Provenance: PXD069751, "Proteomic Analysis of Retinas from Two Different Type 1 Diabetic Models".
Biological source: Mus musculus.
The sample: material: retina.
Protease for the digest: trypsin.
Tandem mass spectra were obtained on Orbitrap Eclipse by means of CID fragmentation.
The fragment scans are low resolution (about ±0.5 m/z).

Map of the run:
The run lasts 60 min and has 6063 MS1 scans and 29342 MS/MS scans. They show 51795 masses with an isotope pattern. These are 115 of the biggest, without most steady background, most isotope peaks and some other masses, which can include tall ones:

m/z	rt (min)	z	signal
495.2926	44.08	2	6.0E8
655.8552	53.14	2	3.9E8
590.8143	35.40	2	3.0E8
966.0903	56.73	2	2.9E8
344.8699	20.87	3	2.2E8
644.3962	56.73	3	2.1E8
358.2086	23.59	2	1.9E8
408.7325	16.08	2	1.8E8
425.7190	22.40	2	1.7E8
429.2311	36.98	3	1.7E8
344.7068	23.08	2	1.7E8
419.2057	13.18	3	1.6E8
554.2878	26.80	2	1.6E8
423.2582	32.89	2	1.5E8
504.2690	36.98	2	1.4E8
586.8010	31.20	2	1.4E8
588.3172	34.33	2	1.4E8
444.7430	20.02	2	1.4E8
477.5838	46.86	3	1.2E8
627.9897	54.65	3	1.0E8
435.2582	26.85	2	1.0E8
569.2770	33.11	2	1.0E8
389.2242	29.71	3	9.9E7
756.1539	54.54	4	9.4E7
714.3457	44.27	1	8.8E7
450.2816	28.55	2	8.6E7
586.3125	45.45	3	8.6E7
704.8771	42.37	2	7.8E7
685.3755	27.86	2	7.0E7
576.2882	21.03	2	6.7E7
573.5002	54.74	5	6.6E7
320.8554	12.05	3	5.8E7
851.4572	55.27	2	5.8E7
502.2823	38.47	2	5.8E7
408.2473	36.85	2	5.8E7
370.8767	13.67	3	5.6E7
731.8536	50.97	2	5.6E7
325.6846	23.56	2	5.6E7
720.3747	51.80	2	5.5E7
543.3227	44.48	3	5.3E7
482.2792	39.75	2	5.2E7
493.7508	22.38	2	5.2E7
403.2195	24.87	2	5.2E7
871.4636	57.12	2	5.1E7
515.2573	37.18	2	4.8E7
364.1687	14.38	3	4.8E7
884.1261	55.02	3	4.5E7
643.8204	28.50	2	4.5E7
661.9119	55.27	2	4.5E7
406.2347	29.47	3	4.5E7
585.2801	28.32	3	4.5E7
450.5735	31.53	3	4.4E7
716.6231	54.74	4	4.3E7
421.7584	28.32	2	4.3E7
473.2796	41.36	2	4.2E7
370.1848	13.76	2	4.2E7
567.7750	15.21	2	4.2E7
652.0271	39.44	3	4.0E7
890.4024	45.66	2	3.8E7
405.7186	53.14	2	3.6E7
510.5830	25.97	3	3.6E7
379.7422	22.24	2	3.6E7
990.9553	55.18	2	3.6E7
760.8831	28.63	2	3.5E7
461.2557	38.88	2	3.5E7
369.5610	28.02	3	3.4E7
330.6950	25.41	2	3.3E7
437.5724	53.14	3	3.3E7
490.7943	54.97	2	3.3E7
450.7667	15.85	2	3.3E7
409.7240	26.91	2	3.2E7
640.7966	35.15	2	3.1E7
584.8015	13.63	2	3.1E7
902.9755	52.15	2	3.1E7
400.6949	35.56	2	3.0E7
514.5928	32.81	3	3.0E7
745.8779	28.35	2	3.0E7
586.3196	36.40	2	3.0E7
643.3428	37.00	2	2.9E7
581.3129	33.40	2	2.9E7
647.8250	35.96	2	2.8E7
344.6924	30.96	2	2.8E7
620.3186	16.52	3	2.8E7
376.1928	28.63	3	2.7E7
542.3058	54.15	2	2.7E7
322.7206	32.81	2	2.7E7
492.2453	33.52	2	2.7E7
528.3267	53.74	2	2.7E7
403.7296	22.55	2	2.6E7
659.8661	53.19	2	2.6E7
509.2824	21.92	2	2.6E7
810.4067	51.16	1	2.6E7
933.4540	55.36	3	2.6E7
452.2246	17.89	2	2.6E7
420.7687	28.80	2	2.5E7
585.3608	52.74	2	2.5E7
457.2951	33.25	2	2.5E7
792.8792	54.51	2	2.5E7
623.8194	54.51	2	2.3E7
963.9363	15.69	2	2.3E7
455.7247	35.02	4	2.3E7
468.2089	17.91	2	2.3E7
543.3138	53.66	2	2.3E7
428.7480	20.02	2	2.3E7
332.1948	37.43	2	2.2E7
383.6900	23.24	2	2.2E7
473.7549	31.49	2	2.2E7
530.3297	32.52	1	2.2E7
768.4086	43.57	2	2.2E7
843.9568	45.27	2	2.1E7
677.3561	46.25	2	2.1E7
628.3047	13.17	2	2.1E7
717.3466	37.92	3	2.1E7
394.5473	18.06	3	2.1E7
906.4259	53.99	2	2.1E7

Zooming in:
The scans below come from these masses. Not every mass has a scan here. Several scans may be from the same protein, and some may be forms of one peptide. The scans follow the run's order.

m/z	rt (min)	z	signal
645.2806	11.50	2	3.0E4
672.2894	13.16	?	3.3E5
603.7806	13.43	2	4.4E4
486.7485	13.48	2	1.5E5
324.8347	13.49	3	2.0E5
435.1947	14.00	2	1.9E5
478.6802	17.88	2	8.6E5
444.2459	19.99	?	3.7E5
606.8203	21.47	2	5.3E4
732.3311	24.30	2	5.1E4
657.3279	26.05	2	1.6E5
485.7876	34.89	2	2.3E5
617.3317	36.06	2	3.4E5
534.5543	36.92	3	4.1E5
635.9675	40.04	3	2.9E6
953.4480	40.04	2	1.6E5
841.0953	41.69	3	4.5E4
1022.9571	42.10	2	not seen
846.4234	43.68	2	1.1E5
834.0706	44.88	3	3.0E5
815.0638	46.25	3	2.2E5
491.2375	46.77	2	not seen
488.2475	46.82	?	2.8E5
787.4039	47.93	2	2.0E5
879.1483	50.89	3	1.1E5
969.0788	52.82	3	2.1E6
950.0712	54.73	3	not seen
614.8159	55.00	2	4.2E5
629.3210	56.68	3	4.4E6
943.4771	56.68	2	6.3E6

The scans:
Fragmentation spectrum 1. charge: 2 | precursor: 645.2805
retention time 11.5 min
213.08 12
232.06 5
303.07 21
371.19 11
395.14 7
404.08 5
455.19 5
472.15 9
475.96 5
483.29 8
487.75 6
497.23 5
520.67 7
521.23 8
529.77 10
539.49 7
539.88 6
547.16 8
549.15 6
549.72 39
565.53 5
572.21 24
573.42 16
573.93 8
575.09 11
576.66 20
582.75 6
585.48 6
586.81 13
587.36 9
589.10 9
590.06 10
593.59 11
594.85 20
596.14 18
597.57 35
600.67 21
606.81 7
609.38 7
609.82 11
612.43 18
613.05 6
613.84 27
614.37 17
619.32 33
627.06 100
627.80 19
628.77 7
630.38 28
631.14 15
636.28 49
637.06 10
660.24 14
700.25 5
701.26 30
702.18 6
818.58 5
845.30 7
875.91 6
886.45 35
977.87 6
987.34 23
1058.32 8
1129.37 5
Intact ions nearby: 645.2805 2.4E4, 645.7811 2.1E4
Annotated peaks:
232.06	b2
303.07	b3
371.19	y3
404.08	b4
455.19	y4-NH3
472.15	y4
529.77	y11^2
565.53	y12^2
572.21	b6-NH3
589.10	b6
630.38	y6
636.28	precursor-H2O^2
660.24	b7
700.25	b8-NH3
701.26	y7
702.18	y7+i
886.45	y9
987.34	y10
1058.32	y11
1129.37	y12
Proposed peptide: C[Carbamidomethyl]AATNAAGTTQSH
Match confidence: confident, 99%
Other possibilities: none close
Source protein: Basement membrane-specific heparan sulfate proteoglycan core protein (Hspg2, E9PZ16)

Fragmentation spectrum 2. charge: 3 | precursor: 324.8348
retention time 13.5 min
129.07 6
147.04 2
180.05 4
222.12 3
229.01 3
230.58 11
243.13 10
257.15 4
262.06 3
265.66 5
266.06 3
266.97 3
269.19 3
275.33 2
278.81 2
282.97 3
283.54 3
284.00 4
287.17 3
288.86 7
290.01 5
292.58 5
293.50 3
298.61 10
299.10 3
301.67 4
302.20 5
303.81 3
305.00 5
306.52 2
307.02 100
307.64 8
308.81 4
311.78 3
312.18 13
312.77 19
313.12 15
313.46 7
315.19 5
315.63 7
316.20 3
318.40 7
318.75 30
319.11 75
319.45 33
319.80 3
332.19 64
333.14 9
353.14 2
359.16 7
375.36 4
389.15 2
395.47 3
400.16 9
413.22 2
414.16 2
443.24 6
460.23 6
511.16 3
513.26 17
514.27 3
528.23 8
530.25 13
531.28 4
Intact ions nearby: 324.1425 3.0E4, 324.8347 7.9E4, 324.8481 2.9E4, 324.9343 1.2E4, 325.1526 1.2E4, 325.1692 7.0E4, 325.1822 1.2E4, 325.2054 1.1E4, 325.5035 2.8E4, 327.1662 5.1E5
Annotated peaks:
147.04	y1
230.58	y4^2
312.18	b5-H2O^2
319.11	precursor-H2O^3
332.19	y3
400.16	b3
460.23	y4
513.26	b4
514.27	b4+i
Proposed peptide: FHDLQGQK
Match confidence: confident, 99%
Other possibilities: none close
Source protein: Retinol dehydrogenase 12 (Rdh12, Q8BYK4)

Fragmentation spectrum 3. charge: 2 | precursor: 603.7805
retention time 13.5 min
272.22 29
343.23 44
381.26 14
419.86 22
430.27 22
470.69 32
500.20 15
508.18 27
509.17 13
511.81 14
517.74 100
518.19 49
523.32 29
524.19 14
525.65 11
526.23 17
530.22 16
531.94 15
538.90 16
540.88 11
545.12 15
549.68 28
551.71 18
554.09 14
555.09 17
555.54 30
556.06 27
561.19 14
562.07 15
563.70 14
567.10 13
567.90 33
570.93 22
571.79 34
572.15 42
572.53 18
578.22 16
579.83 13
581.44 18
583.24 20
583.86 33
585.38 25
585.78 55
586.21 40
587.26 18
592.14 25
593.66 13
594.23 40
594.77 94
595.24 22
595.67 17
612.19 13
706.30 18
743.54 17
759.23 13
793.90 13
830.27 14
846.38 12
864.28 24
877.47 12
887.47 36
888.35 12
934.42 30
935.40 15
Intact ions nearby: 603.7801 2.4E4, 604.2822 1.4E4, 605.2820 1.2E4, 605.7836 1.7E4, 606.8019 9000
Annotated peaks:
343.23	y3
430.27	y4
517.74	y10^2
561.19	b6-NH3
578.22	b6
594.77	precursor-H2O^2
706.30	b7
743.54	y7
759.23	b8-H2O
830.27	y8
846.38	b9-H2O
864.28	b9
887.47	y9
888.35	y9+i
Proposed peptide: TAM[Oxidation]GSNQASPAR
Match confidence: confident, 99%
Other possibilities: none close
Source protein: Protein Niban 1 (Niban1, Q3UW53)

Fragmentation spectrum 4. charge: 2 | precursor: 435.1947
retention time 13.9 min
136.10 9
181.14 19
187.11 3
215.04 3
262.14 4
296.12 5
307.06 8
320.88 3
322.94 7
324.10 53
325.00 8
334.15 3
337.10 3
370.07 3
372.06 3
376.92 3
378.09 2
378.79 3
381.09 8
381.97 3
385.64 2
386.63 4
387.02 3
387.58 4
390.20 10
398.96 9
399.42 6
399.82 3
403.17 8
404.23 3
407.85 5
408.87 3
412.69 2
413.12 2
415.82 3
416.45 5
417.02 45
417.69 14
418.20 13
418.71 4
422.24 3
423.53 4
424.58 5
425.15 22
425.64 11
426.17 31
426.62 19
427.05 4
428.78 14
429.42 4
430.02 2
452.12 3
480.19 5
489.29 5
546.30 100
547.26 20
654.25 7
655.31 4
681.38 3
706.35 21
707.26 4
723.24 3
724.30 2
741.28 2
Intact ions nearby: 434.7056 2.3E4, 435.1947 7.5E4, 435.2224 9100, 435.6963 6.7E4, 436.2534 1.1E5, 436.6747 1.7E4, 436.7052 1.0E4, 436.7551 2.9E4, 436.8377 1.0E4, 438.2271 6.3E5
Annotated peaks:
262.14	y2
372.06	b3-H2O
390.20	b3
426.17	precursor-H2O^2
480.19	y4
706.35	b6-NH3
707.26	b6-NH3+i
741.28	y6
Proposed peptide: QC[Carbamidomethyl]TFADK
Match confidence: likely, 80%
Other possibilities: none close
Source protein: Expressed sequence AU041133 (AU041133, A0A0J9YVH3), if the peptide is right

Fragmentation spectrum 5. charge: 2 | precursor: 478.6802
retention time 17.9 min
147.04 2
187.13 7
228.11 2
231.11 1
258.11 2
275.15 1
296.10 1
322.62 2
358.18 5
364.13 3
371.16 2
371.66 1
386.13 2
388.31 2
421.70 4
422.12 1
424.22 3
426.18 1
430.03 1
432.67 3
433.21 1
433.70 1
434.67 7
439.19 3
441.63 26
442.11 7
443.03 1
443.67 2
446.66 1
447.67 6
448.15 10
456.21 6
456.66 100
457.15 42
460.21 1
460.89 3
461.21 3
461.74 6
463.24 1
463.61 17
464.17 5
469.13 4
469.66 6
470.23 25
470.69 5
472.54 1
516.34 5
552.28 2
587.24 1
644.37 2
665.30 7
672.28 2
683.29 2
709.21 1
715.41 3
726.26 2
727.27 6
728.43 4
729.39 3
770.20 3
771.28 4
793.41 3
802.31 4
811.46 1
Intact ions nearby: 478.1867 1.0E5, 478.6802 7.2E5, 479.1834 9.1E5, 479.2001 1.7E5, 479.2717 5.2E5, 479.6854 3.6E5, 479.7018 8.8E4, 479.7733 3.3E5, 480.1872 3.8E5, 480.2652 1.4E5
Annotated peaks: -
Proposed peptide: none found

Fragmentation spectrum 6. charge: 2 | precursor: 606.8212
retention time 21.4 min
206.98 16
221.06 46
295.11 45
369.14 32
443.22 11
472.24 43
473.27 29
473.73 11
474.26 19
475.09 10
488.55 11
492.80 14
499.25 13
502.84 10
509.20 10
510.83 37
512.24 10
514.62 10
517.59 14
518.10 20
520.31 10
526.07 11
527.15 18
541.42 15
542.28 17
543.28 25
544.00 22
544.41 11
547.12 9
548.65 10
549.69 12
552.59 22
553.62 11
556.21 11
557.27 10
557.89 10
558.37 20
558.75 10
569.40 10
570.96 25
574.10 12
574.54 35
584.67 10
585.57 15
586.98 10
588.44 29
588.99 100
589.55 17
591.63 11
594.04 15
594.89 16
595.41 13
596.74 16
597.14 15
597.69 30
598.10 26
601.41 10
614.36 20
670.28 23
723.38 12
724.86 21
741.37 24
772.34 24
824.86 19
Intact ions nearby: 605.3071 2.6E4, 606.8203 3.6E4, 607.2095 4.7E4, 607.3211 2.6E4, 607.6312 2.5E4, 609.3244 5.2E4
Annotated peaks:
472.24	y4
543.28	y5
614.36	y6
670.28	b8
723.38	b9-H2O
741.37	b9
772.34	y8
Proposed peptide: AGLQASAAAPEAR
Match confidence: possible, 45%
Other possibilities: none close
Source protein: AMP deaminase 2 (Ampd2, Q9DBT5), if the peptide is right

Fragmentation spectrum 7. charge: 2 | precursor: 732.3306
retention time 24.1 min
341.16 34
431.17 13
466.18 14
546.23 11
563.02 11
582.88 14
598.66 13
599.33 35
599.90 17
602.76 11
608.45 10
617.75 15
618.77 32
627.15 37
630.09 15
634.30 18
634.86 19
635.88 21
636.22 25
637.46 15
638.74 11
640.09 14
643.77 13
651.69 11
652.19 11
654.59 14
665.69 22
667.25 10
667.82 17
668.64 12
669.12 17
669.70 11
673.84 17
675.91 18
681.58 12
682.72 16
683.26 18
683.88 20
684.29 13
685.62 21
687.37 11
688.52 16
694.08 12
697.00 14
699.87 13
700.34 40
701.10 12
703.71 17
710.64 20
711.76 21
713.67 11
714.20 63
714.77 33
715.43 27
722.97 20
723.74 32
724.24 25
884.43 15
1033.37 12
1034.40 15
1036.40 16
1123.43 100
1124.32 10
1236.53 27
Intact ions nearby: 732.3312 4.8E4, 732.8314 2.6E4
Annotated peaks:
341.16	b3
431.17	y4
546.23	y5
618.77	y11^2
700.34	b6-NH3
723.74	precursor-H2O^2
1033.37	b9
1036.40	y9
1123.43	y10
1124.32	y10+i
1236.53	y11
Proposed peptide: NLLSC[Carbamidomethyl]ENSDQGAR
Match confidence: probable, 90%
Other possibilities: none close
Source protein: Glutamate decarboxylase 1 (Gad1, P48318)

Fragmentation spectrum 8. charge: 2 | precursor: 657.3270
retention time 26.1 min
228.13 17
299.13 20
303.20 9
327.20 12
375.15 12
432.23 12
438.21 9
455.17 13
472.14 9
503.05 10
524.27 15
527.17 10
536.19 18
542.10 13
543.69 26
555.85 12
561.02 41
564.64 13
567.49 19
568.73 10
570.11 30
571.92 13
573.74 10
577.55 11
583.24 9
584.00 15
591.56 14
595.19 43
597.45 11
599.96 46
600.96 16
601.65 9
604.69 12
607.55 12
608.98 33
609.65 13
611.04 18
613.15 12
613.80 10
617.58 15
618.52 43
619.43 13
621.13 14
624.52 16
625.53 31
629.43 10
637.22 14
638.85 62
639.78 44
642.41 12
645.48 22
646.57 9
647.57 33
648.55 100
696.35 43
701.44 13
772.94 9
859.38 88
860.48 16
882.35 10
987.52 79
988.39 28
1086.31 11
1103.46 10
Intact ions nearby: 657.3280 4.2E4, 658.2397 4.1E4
Annotated peaks:
228.13	b3
299.13	a4
303.20	y2
327.20	b4
432.23	y3
438.21	b5-NH3
595.19	y4
648.55	precursor-H2O^2
696.35	y5
701.44	b7-H2O
859.38	y6
860.48	y6+i
882.35	b8
987.52	y7
988.39	y7+i
Proposed peptide: VGAVQYTYEQR
Match confidence: confident, 99%
Other possibilities: none close
Source protein: Vitrin (Vit, Q8VHI5)

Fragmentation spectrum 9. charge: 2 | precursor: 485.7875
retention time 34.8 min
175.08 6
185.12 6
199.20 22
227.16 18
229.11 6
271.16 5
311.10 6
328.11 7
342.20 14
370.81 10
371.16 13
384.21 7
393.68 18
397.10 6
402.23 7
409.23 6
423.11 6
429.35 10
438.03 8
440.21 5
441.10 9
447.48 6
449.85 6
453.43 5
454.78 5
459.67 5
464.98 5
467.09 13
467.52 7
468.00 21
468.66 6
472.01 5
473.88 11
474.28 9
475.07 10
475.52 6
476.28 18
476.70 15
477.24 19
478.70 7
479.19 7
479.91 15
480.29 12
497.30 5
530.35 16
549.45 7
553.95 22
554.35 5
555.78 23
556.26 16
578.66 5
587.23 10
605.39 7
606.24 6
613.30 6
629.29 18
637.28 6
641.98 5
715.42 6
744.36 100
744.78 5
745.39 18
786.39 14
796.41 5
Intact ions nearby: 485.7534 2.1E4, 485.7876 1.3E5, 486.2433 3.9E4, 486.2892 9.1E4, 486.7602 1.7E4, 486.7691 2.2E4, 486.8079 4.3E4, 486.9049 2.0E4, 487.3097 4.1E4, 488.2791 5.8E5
Annotated peaks:
175.08	y1
185.12	b2
271.16	y2-NH3
342.20	y3-NH3
384.21	b4
393.68	y7^2
429.35	y8^2
474.28	y4
476.70	precursor-H2O^2
479.19	b5-H2O
480.29	b5-NH3
497.30	b5
587.23	y5
715.42	y6
786.39	y7
796.41	b8
Proposed peptide: LAAQLDALR
Match confidence: confident, 99%
Other possibilities: none close
Source protein: Neural retina-specific leucine zipper protein (Nrl, P54846)

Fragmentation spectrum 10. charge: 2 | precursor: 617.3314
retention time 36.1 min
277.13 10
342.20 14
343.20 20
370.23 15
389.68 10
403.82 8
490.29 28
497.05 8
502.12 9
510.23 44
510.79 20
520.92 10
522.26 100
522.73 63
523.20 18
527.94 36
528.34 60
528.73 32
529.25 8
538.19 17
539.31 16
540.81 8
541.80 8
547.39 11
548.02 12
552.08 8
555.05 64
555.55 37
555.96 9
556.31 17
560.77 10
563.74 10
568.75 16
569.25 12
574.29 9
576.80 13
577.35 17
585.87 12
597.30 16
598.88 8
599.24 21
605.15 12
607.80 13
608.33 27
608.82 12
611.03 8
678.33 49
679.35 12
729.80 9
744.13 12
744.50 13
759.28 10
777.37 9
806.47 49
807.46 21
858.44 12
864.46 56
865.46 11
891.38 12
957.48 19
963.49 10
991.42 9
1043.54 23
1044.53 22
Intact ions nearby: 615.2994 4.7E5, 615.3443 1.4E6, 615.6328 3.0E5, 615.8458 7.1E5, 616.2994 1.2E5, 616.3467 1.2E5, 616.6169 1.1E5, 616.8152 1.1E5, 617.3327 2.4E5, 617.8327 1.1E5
Annotated peaks:
342.20	a5
343.20	y3
370.23	b5
490.29	y4
510.79	y10^2
577.35	y5
608.33	precursor-H2O^2
678.33	y6
679.35	y6+i
744.50	b9
777.37	y7
864.46	y8
865.46	y8+i
891.38	b10
963.49	y9
Proposed peptide: GVGGVSVTSFPAR
Match confidence: confident, 99%
Other possibilities: none close
Source protein: NIF3-like protein 1 (Nif3l1, Q9EQ80)

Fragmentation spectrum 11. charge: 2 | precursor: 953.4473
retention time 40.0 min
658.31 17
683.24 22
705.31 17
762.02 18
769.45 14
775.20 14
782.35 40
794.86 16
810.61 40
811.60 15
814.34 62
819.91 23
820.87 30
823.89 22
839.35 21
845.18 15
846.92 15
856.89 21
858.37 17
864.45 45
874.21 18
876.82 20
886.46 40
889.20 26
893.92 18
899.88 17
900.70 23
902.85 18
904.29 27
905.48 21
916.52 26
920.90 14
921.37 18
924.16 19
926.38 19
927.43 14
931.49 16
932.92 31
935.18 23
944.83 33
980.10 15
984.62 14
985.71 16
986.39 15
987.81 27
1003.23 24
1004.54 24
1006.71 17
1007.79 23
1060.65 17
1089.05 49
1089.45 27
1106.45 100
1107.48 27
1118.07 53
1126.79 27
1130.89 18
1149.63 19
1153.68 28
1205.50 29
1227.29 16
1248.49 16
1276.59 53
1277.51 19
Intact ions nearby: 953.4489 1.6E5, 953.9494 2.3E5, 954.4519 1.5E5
Annotated peaks:
658.31	y6
683.24	b7-H2O
782.35	y13^2 or b8-H2O
814.34	y7
944.83	precursor-H2O^2
1106.45	y9
1107.48	y9+i
1205.50	y10
1248.49	b11
1276.59	y11
1277.51	y11+i
Proposed peptide: VEGGTWAVYERPNFSGH
Match confidence: confident, 99%
Other possibilities: none close
Source protein: Gamma-crystallin S (Crygs, O35486)

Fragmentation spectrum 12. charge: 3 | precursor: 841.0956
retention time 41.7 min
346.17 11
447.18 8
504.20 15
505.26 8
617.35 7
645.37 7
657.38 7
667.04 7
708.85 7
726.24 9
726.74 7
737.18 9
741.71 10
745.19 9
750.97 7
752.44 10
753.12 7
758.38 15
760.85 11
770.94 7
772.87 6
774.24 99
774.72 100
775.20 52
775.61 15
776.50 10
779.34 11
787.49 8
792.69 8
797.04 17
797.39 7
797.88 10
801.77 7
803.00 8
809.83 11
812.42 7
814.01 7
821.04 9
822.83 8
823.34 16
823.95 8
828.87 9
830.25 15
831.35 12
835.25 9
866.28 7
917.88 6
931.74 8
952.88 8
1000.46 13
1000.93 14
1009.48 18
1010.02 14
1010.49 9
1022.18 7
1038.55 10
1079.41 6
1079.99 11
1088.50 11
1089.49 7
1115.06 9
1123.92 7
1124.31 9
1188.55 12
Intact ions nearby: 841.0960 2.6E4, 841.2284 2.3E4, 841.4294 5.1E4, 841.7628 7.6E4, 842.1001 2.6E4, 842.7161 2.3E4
Annotated peaks:
346.17	y3
447.18	y4
504.20	y5
617.35	y6
645.37	b13^2
657.38	y13-H2O^2
760.85	b15^2
787.49	b16-H2O^2
835.25	precursor-H2O^3
952.88	b19^2
1000.46	b20-H2O^2
1009.48	b20^2 or b11-H2O
1088.50	b22^2
1115.06	b23-H2O^2
1124.31	b23^2
1188.55	b24^2
Proposed peptide: IASVKPSDAGTYVCQAQNALGTAQK
Match confidence: likely, 80%
Other possibilities: none close
Source protein: Basement membrane-specific heparan sulfate proteoglycan core protein (Hspg2, E9PZ16), if the peptide is right

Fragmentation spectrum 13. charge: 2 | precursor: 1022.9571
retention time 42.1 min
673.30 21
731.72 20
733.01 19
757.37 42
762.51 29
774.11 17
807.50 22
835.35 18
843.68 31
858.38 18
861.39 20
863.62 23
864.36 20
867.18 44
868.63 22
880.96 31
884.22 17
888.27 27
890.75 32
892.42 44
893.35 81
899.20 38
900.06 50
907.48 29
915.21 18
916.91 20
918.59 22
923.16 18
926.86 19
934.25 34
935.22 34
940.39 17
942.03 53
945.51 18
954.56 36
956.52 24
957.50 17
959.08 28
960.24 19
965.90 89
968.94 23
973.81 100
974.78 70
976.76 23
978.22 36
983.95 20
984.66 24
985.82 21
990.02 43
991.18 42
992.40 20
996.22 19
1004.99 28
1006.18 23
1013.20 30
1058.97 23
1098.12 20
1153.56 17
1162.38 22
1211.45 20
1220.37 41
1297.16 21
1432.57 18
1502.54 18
Annotated peaks: -
Proposed peptide: none found

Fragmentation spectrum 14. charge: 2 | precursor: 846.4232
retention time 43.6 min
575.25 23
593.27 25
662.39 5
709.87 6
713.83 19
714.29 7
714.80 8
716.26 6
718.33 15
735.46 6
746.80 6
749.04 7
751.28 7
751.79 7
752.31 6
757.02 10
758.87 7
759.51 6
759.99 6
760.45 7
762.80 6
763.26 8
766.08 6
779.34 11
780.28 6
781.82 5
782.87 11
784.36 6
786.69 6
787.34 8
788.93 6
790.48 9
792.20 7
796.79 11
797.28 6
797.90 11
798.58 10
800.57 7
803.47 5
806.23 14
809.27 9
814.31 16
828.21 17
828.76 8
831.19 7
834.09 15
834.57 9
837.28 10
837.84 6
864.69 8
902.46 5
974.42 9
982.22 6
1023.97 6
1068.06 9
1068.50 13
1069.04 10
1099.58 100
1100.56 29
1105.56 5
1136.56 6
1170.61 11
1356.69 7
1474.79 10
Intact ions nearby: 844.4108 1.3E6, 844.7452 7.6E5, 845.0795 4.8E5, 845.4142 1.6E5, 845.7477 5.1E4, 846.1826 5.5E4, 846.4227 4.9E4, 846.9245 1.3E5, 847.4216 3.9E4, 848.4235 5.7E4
Annotated peaks:
575.25	b6-H2O
593.27	b6
662.39	a7
718.33	y6
760.45	y14^2
837.28	precursor-H2O^2
974.42	b10
1099.58	y10
1100.56	y10+i
1170.61	y11
1356.69	y13
1474.79	b14
Proposed peptide: TAYDAAPQGVNSWLAK
Match confidence: probable, 90%
Other possibilities: none close
Source protein: NIF3-like protein 1 (Nif3l1, Q9EQ80)

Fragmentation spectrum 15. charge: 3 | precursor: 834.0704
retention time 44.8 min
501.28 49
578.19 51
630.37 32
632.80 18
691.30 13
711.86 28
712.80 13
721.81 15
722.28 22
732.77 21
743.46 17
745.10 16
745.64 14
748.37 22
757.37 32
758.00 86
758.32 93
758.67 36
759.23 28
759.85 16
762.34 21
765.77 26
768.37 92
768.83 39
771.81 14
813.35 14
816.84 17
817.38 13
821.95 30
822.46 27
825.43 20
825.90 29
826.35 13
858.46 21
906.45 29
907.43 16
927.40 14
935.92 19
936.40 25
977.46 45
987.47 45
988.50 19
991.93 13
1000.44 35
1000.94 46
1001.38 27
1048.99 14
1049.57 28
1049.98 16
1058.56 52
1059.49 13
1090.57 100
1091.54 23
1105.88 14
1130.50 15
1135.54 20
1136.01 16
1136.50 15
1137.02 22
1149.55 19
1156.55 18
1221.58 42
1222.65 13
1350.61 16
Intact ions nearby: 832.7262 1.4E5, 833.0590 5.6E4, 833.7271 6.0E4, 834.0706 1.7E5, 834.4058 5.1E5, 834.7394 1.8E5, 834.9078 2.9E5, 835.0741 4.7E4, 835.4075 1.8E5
Annotated peaks:
501.28	y5
630.37	y6
722.28	b14^2
743.46	y7
757.37	b15^2
821.95	b16^2
858.46	y8
936.40	b18^2
987.47	y9
988.50	y9+i
1000.94	b19^2
1048.99	b20^2 or y20^2
1058.56	y10
1059.49	y10+i
1105.88	b21^2
1156.55	y22^2
Proposed peptide: STSQGAQTSLHC[Carbamidomethyl]ALAEDLEPLSGK
Match confidence: probable, 90%
Other possibilities: none close
Source protein: Retinol dehydrogenase 12 (Rdh12, Q8BYK4)

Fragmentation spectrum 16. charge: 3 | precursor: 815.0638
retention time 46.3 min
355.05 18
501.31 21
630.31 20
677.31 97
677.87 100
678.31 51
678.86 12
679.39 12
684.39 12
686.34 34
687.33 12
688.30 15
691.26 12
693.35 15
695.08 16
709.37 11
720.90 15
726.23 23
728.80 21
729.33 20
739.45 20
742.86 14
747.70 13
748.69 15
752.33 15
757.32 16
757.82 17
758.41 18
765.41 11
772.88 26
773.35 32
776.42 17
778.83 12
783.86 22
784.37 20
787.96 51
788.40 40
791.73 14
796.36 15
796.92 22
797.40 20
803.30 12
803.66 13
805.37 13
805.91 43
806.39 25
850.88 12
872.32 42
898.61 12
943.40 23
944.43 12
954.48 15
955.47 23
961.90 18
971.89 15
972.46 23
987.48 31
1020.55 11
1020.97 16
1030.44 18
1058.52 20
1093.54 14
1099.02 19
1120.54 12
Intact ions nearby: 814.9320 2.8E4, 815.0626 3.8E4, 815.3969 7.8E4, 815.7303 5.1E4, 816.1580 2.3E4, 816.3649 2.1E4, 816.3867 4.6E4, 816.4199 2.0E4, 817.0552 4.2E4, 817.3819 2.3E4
Against scan 15, the neutral mass is about 57.02 Da lighter. Recurring here: scan 15's y5, y6, y9 and y10. Moved by the same mass, divided by the ion's charge: that scan's b14^2 to 693.35, b15^2 to 728.80.
Annotated peaks:
501.31	y5
630.31	y6
693.35	b14^2
728.80	b15^2
850.88	b17^2
943.40	b10-H2O
944.43	b10-H2O+i
971.89	b19^2
987.48	y9
1020.55	y20^2 or b20^2
1058.52	y10
1120.54	b22^2
Proposed peptide: STSQGAQTSLHCALAEDLEPLSGK
Match confidence: probable, 90%
Other possibilities: none close
Source protein: Retinol dehydrogenase 12 (Rdh12, Q8BYK4)

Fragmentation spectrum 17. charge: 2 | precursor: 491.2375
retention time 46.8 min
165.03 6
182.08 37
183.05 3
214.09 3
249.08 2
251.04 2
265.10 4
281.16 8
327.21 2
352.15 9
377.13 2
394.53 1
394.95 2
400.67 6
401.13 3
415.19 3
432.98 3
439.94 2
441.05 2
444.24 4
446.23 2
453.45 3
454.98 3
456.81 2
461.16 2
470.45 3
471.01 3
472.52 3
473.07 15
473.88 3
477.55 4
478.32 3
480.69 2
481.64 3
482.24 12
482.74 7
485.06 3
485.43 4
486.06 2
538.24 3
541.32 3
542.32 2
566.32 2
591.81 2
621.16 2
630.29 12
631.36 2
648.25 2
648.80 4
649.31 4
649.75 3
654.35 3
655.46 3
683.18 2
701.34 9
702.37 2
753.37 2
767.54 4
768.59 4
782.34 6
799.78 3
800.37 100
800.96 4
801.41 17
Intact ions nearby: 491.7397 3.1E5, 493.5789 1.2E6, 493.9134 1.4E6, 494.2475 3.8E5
Relative to scan 11, the neutral mass is about 924.42 Da lighter. Moved by the same mass: scan 11's y9 to 182.08 (y1 here), y10 to 281.16 (y2 here), y11 to 352.15 (y3 here).
Annotated peaks:
182.08	y1
281.16	y2
352.15	y3
444.24	b5
482.24	precursor-H2O^2
538.24	y4
630.29	b6
631.36	b6+i
701.34	b7
702.37	b7+i
782.34	b8-H2O
800.37	b8
Proposed peptide: VEGGTWAVY
Match confidence: confident, 99%
Other possibilities: none close
Source protein: Gamma-crystallin S (Crygs, O35486)

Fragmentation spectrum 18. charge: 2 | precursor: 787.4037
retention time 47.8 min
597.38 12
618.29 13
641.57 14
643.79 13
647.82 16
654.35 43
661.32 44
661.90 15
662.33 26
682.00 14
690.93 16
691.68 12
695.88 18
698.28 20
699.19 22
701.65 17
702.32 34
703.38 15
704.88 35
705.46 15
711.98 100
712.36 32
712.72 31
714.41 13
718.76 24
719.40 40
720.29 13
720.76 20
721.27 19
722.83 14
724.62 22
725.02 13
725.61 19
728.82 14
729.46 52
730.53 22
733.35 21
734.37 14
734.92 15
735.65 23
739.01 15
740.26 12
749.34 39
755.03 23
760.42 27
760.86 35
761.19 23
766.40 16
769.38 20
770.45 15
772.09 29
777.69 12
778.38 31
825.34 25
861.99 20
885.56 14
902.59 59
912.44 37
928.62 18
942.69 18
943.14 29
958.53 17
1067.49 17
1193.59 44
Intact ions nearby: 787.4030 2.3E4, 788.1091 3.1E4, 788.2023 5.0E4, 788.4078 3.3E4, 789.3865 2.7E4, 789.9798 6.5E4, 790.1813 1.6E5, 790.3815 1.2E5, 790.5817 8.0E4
Annotated peaks:
661.32	b13^2
662.33	y6
704.88	b14^2
749.34	y7
778.38	precursor-H2O^2
825.34	b8
912.44	b9
1193.59	b12
Proposed peptide: KPVDWGAASPAIQSF
Match confidence: possible, 55%
Other possibilities: none close
Source protein: Gamma-crystallin S (Crygs, O35486), if the peptide is right

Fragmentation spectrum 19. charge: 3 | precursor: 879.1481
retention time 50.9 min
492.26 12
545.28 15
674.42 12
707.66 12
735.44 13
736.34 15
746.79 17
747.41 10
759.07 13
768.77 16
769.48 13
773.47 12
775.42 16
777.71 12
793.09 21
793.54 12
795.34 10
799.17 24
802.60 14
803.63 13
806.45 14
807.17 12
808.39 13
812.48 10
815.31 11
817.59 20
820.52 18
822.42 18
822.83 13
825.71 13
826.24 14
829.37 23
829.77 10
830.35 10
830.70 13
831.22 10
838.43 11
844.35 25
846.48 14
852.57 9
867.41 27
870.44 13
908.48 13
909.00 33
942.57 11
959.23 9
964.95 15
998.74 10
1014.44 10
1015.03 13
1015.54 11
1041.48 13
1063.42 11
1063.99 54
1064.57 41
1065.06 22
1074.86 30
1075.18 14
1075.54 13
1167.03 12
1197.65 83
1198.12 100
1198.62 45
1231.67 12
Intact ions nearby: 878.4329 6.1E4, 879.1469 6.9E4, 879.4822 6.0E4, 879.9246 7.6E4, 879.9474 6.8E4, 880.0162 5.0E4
Annotated peaks:
492.26	b5-NH3
545.28	y4
674.42	y5
775.42	y6
802.60	b8-H2O
820.52	b8
844.35	y16^2
846.48	y7
908.48	y17^2
964.95	y18^2
1014.44	y19^2
1063.99	y20^2
1198.12	y23^2
Proposed peptide: QLPAVVVLKPGGDVLTSDATEEIQR
Match confidence: confident, 99%
Other possibilities: none close
Source protein: Nucleoredoxin-like protein 1 (Nxnl1, Q8VC33)

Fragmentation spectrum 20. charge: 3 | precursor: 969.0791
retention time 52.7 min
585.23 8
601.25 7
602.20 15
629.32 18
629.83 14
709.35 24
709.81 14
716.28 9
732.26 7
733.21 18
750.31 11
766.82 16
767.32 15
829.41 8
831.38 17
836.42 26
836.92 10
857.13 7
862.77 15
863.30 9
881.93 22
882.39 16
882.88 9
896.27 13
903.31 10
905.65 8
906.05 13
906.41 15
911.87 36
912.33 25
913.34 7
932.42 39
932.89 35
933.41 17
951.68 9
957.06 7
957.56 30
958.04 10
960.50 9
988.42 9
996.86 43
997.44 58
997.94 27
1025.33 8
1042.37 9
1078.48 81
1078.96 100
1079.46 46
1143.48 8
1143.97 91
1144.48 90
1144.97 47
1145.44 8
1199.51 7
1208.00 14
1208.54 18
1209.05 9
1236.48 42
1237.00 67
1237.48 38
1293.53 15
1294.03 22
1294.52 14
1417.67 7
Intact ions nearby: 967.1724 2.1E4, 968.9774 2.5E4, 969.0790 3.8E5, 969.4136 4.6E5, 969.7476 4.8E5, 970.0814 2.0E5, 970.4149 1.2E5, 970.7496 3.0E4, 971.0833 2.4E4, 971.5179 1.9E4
Annotated peaks:
601.25	b6-H2O
602.20	b6-NH3
629.32	y10^2
709.35	y11^2
732.26	b7-H2O
733.21	b7-NH3
750.31	b7
766.82	y12^2
829.41	y6
831.38	y13^2
881.93	y14^2
896.27	b8-NH3
911.87	y22^3
932.42	y15^2
960.50	y7
996.86	y16^2
1025.33	b9-NH3
1042.37	b9
1078.96	y17^2
1143.48	b10
1143.97	y18^2
1208.00	y19^2
1237.00	y20^2
1294.03	y21^2
1417.67	y11
Proposed peptide: GDFNGQMYETTEDC[Carbamidomethyl]PSIMEQFHLR
Match confidence: confident, 99%
Other possibilities: none close
Source protein: Gamma-crystallin S (Crygs, O35486)

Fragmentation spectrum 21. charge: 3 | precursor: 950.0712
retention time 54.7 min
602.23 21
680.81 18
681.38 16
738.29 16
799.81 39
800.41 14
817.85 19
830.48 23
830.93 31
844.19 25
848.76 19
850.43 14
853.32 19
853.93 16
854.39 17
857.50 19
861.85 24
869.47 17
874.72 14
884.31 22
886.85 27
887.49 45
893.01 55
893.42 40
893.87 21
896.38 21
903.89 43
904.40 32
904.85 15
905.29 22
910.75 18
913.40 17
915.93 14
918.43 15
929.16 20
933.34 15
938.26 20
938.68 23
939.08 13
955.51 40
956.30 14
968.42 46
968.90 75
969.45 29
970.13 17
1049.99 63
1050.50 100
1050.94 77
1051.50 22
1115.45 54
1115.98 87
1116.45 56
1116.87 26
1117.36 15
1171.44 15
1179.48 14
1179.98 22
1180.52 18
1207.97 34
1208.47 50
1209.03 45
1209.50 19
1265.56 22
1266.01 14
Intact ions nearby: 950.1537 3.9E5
Relative to scan 20, this peptide measures about 57.02 Da lighter. Moved by the same mass, divided by the ion's charge: that scan's y14^2 to 853.32, y15^2 to 903.89, y17^2 to 1049.99, y19^2 to 1179.48, y20^2 to 1208.47.
Annotated peaks:
602.23	b6-NH3
853.32	y14^2
893.01	y22^3
903.89	y15^2
913.40	b8
968.90	y16^2
1049.99	y17^2
1115.98	y18^2
1179.48	y19^2
1208.47	y20^2
Proposed peptide: GDFNGQMYETTEDCPSIMEQFHLR
Match confidence: probable, 90%
Other possibilities: none close
Source protein: Gamma-crystallin S (Crygs, O35486)

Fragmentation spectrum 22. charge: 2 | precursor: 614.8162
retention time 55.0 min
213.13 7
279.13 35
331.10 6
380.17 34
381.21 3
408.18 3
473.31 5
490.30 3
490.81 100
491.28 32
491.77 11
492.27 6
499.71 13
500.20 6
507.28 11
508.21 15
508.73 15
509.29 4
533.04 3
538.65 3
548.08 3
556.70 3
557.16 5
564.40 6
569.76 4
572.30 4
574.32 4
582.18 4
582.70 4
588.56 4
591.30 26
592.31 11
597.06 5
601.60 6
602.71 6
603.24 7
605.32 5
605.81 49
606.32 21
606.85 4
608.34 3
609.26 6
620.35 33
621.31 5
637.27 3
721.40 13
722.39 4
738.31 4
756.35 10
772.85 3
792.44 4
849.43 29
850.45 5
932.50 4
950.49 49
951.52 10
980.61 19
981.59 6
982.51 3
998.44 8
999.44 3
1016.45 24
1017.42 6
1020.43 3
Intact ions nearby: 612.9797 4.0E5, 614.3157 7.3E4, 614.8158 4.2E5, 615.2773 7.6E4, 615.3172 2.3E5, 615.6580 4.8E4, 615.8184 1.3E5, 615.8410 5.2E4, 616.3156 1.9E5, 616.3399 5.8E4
Annotated peaks:
213.13	b2
279.13	y2
380.17	y3
381.21	y3+i
473.31	b4
490.30	y4-H2O
508.21	y4
591.30	y5-H2O
592.31	y5-H2O+i
605.81	precursor-H2O^2
609.26	y5
620.35	b5
621.31	b5+i
721.40	b6
722.39	b6+i
738.31	y6-H2O
756.35	y6
849.43	b7
850.45	b7+i
932.50	b8-H2O
950.49	b8
951.52	b8+i
998.44	y8-H2O
1016.45	y8
1017.42	y8+i
Proposed peptide: VIPYFTQTPY
Match confidence: confident, 99%
Other possibilities: none close
Source protein: Basement membrane-specific heparan sulfate proteoglycan core protein (Hspg2, E9PZ16)

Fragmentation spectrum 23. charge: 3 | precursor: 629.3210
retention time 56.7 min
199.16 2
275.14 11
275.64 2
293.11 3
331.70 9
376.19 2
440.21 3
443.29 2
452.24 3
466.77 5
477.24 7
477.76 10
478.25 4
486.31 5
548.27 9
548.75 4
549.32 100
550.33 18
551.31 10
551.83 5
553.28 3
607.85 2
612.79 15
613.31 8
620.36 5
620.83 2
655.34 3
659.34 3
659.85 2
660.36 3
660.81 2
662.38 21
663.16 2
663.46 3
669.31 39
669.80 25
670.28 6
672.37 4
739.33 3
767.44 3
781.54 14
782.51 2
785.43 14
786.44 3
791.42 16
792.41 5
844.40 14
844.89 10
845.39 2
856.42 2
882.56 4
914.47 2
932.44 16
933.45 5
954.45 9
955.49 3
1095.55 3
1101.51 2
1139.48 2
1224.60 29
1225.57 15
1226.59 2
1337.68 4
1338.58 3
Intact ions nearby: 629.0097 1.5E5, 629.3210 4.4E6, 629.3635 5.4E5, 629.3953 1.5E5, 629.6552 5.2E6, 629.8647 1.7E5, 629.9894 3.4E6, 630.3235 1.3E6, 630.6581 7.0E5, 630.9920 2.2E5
Annotated peaks:
199.16	b2
275.14	y4^2
331.70	y5^2
452.24	y3
466.77	b8^2
477.76	y7^2
486.31	b5
548.27	b9^2
549.32	y4
550.33	y4+i
612.79	b10^2
660.36	b11-H2O^2
662.38	y5
669.31	b11^2
672.37	b6
767.44	b7-H2O
785.43	b7
786.44	b7+i
791.42	y6
792.41	y6+i
844.40	y13^2
856.42	b14^2
914.47	b8-H2O
932.44	b8
933.45	b8+i
954.45	y7
955.49	y7+i
1095.55	b9
1101.51	y8
1224.60	b10
1225.57	b10+i
1337.68	b11
1338.58	b11+i
Proposed peptide: VVEGTWIFYELPNYR
Match confidence: confident, 99%
Other possibilities: none close
Source protein: Gamma-crystallin S (Crygs, O35486)

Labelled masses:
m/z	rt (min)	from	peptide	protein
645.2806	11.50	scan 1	C[Carbamidomethyl]AATNAAGTTQSH	Hspg2
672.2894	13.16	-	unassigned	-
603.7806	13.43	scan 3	TAM[Oxidation]GSNQASPAR	Niban1
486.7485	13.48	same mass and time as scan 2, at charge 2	FHDLQGQK	Rdh12
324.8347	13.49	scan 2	FHDLQGQK	Rdh12
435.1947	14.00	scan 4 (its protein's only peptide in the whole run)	QC[Carbamidomethyl]TFADK (uncertain)	Expressed sequence AU041133 (A0A0J9YVH3), if the peptide is right (rests on one peptide)
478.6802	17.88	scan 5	unassigned	-
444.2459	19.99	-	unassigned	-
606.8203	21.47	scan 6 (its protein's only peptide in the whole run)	AGLQASAAAPEAR (only a guess)	Ampd2, if the peptide is right (rests on one peptide)
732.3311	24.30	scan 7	NLLSC[Carbamidomethyl]ENSDQGAR	Gad1
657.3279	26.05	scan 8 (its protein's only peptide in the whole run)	VGAVQYTYEQR	Vit (rests on one peptide)
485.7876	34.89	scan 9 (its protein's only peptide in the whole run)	LAAQLDALR	Nrl (rests on one peptide)
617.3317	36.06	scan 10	GVGGVSVTSFPAR	Nif3l1
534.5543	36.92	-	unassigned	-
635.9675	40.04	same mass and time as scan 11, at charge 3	VEGGTWAVYERPNFSGH	Crygs
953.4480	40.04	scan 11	VEGGTWAVYERPNFSGH	Crygs
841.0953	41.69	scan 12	IASVKPSDAGTYVCQAQNALGTAQK (uncertain)	Hspg2, if the peptide is right
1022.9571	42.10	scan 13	unassigned	-
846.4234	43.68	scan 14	TAYDAAPQGVNSWLAK	Nif3l1
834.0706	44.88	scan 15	STSQGAQTSLHC[Carbamidomethyl]ALAEDLEPLSGK	Rdh12
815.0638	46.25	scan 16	STSQGAQTSLHCALAEDLEPLSGK	Rdh12
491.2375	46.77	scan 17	VEGGTWAVY	Crygs
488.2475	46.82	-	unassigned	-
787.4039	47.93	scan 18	KPVDWGAASPAIQSF (uncertain)	Crygs, if the peptide is right
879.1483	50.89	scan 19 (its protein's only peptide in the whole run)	QLPAVVVLKPGGDVLTSDATEEIQR	Nxnl1 (rests on one peptide)
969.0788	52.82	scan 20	GDFNGQMYETTEDC[Carbamidomethyl]PSIMEQFHLR	Crygs
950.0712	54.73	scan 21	GDFNGQMYETTEDCPSIMEQFHLR	Crygs
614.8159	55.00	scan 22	VIPYFTQTPY	Hspg2
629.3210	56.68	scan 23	VVEGTWIFYELPNYR	Crygs
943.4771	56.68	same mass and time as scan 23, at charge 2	VVEGTWIFYELPNYR	Crygs

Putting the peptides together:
- Scans 1 and 22: 2 peptides of Basement membrane-specific heparan sulfate proteoglycan core protein (Hspg2, E9PZ16). These scans cover residues 3551-3563 and 3658-3667 of its 4383 residues. Scan 12 may belong here too.
- Scans 2, 15 and 16: 2 peptides of Retinol dehydrogenase 12 (Rdh12, Q8BYK4). These scans cover residues 185-192 and 257-280 of its 316 residues.
- Scans 10 and 14: 2 peptides of NIF3-like protein 1 (Nif3l1, Q9EQ80). These scans cover residues 127-142 and 187-199 of its 376 residues.
- Scans 11, 17, 20, 21 and 23: 4 peptides of Gamma-crystallin S (Crygs, O35486). These scans cover residues 42-58, 102-125 and 132-146 of its 178 residues. Scan 18 may belong here too.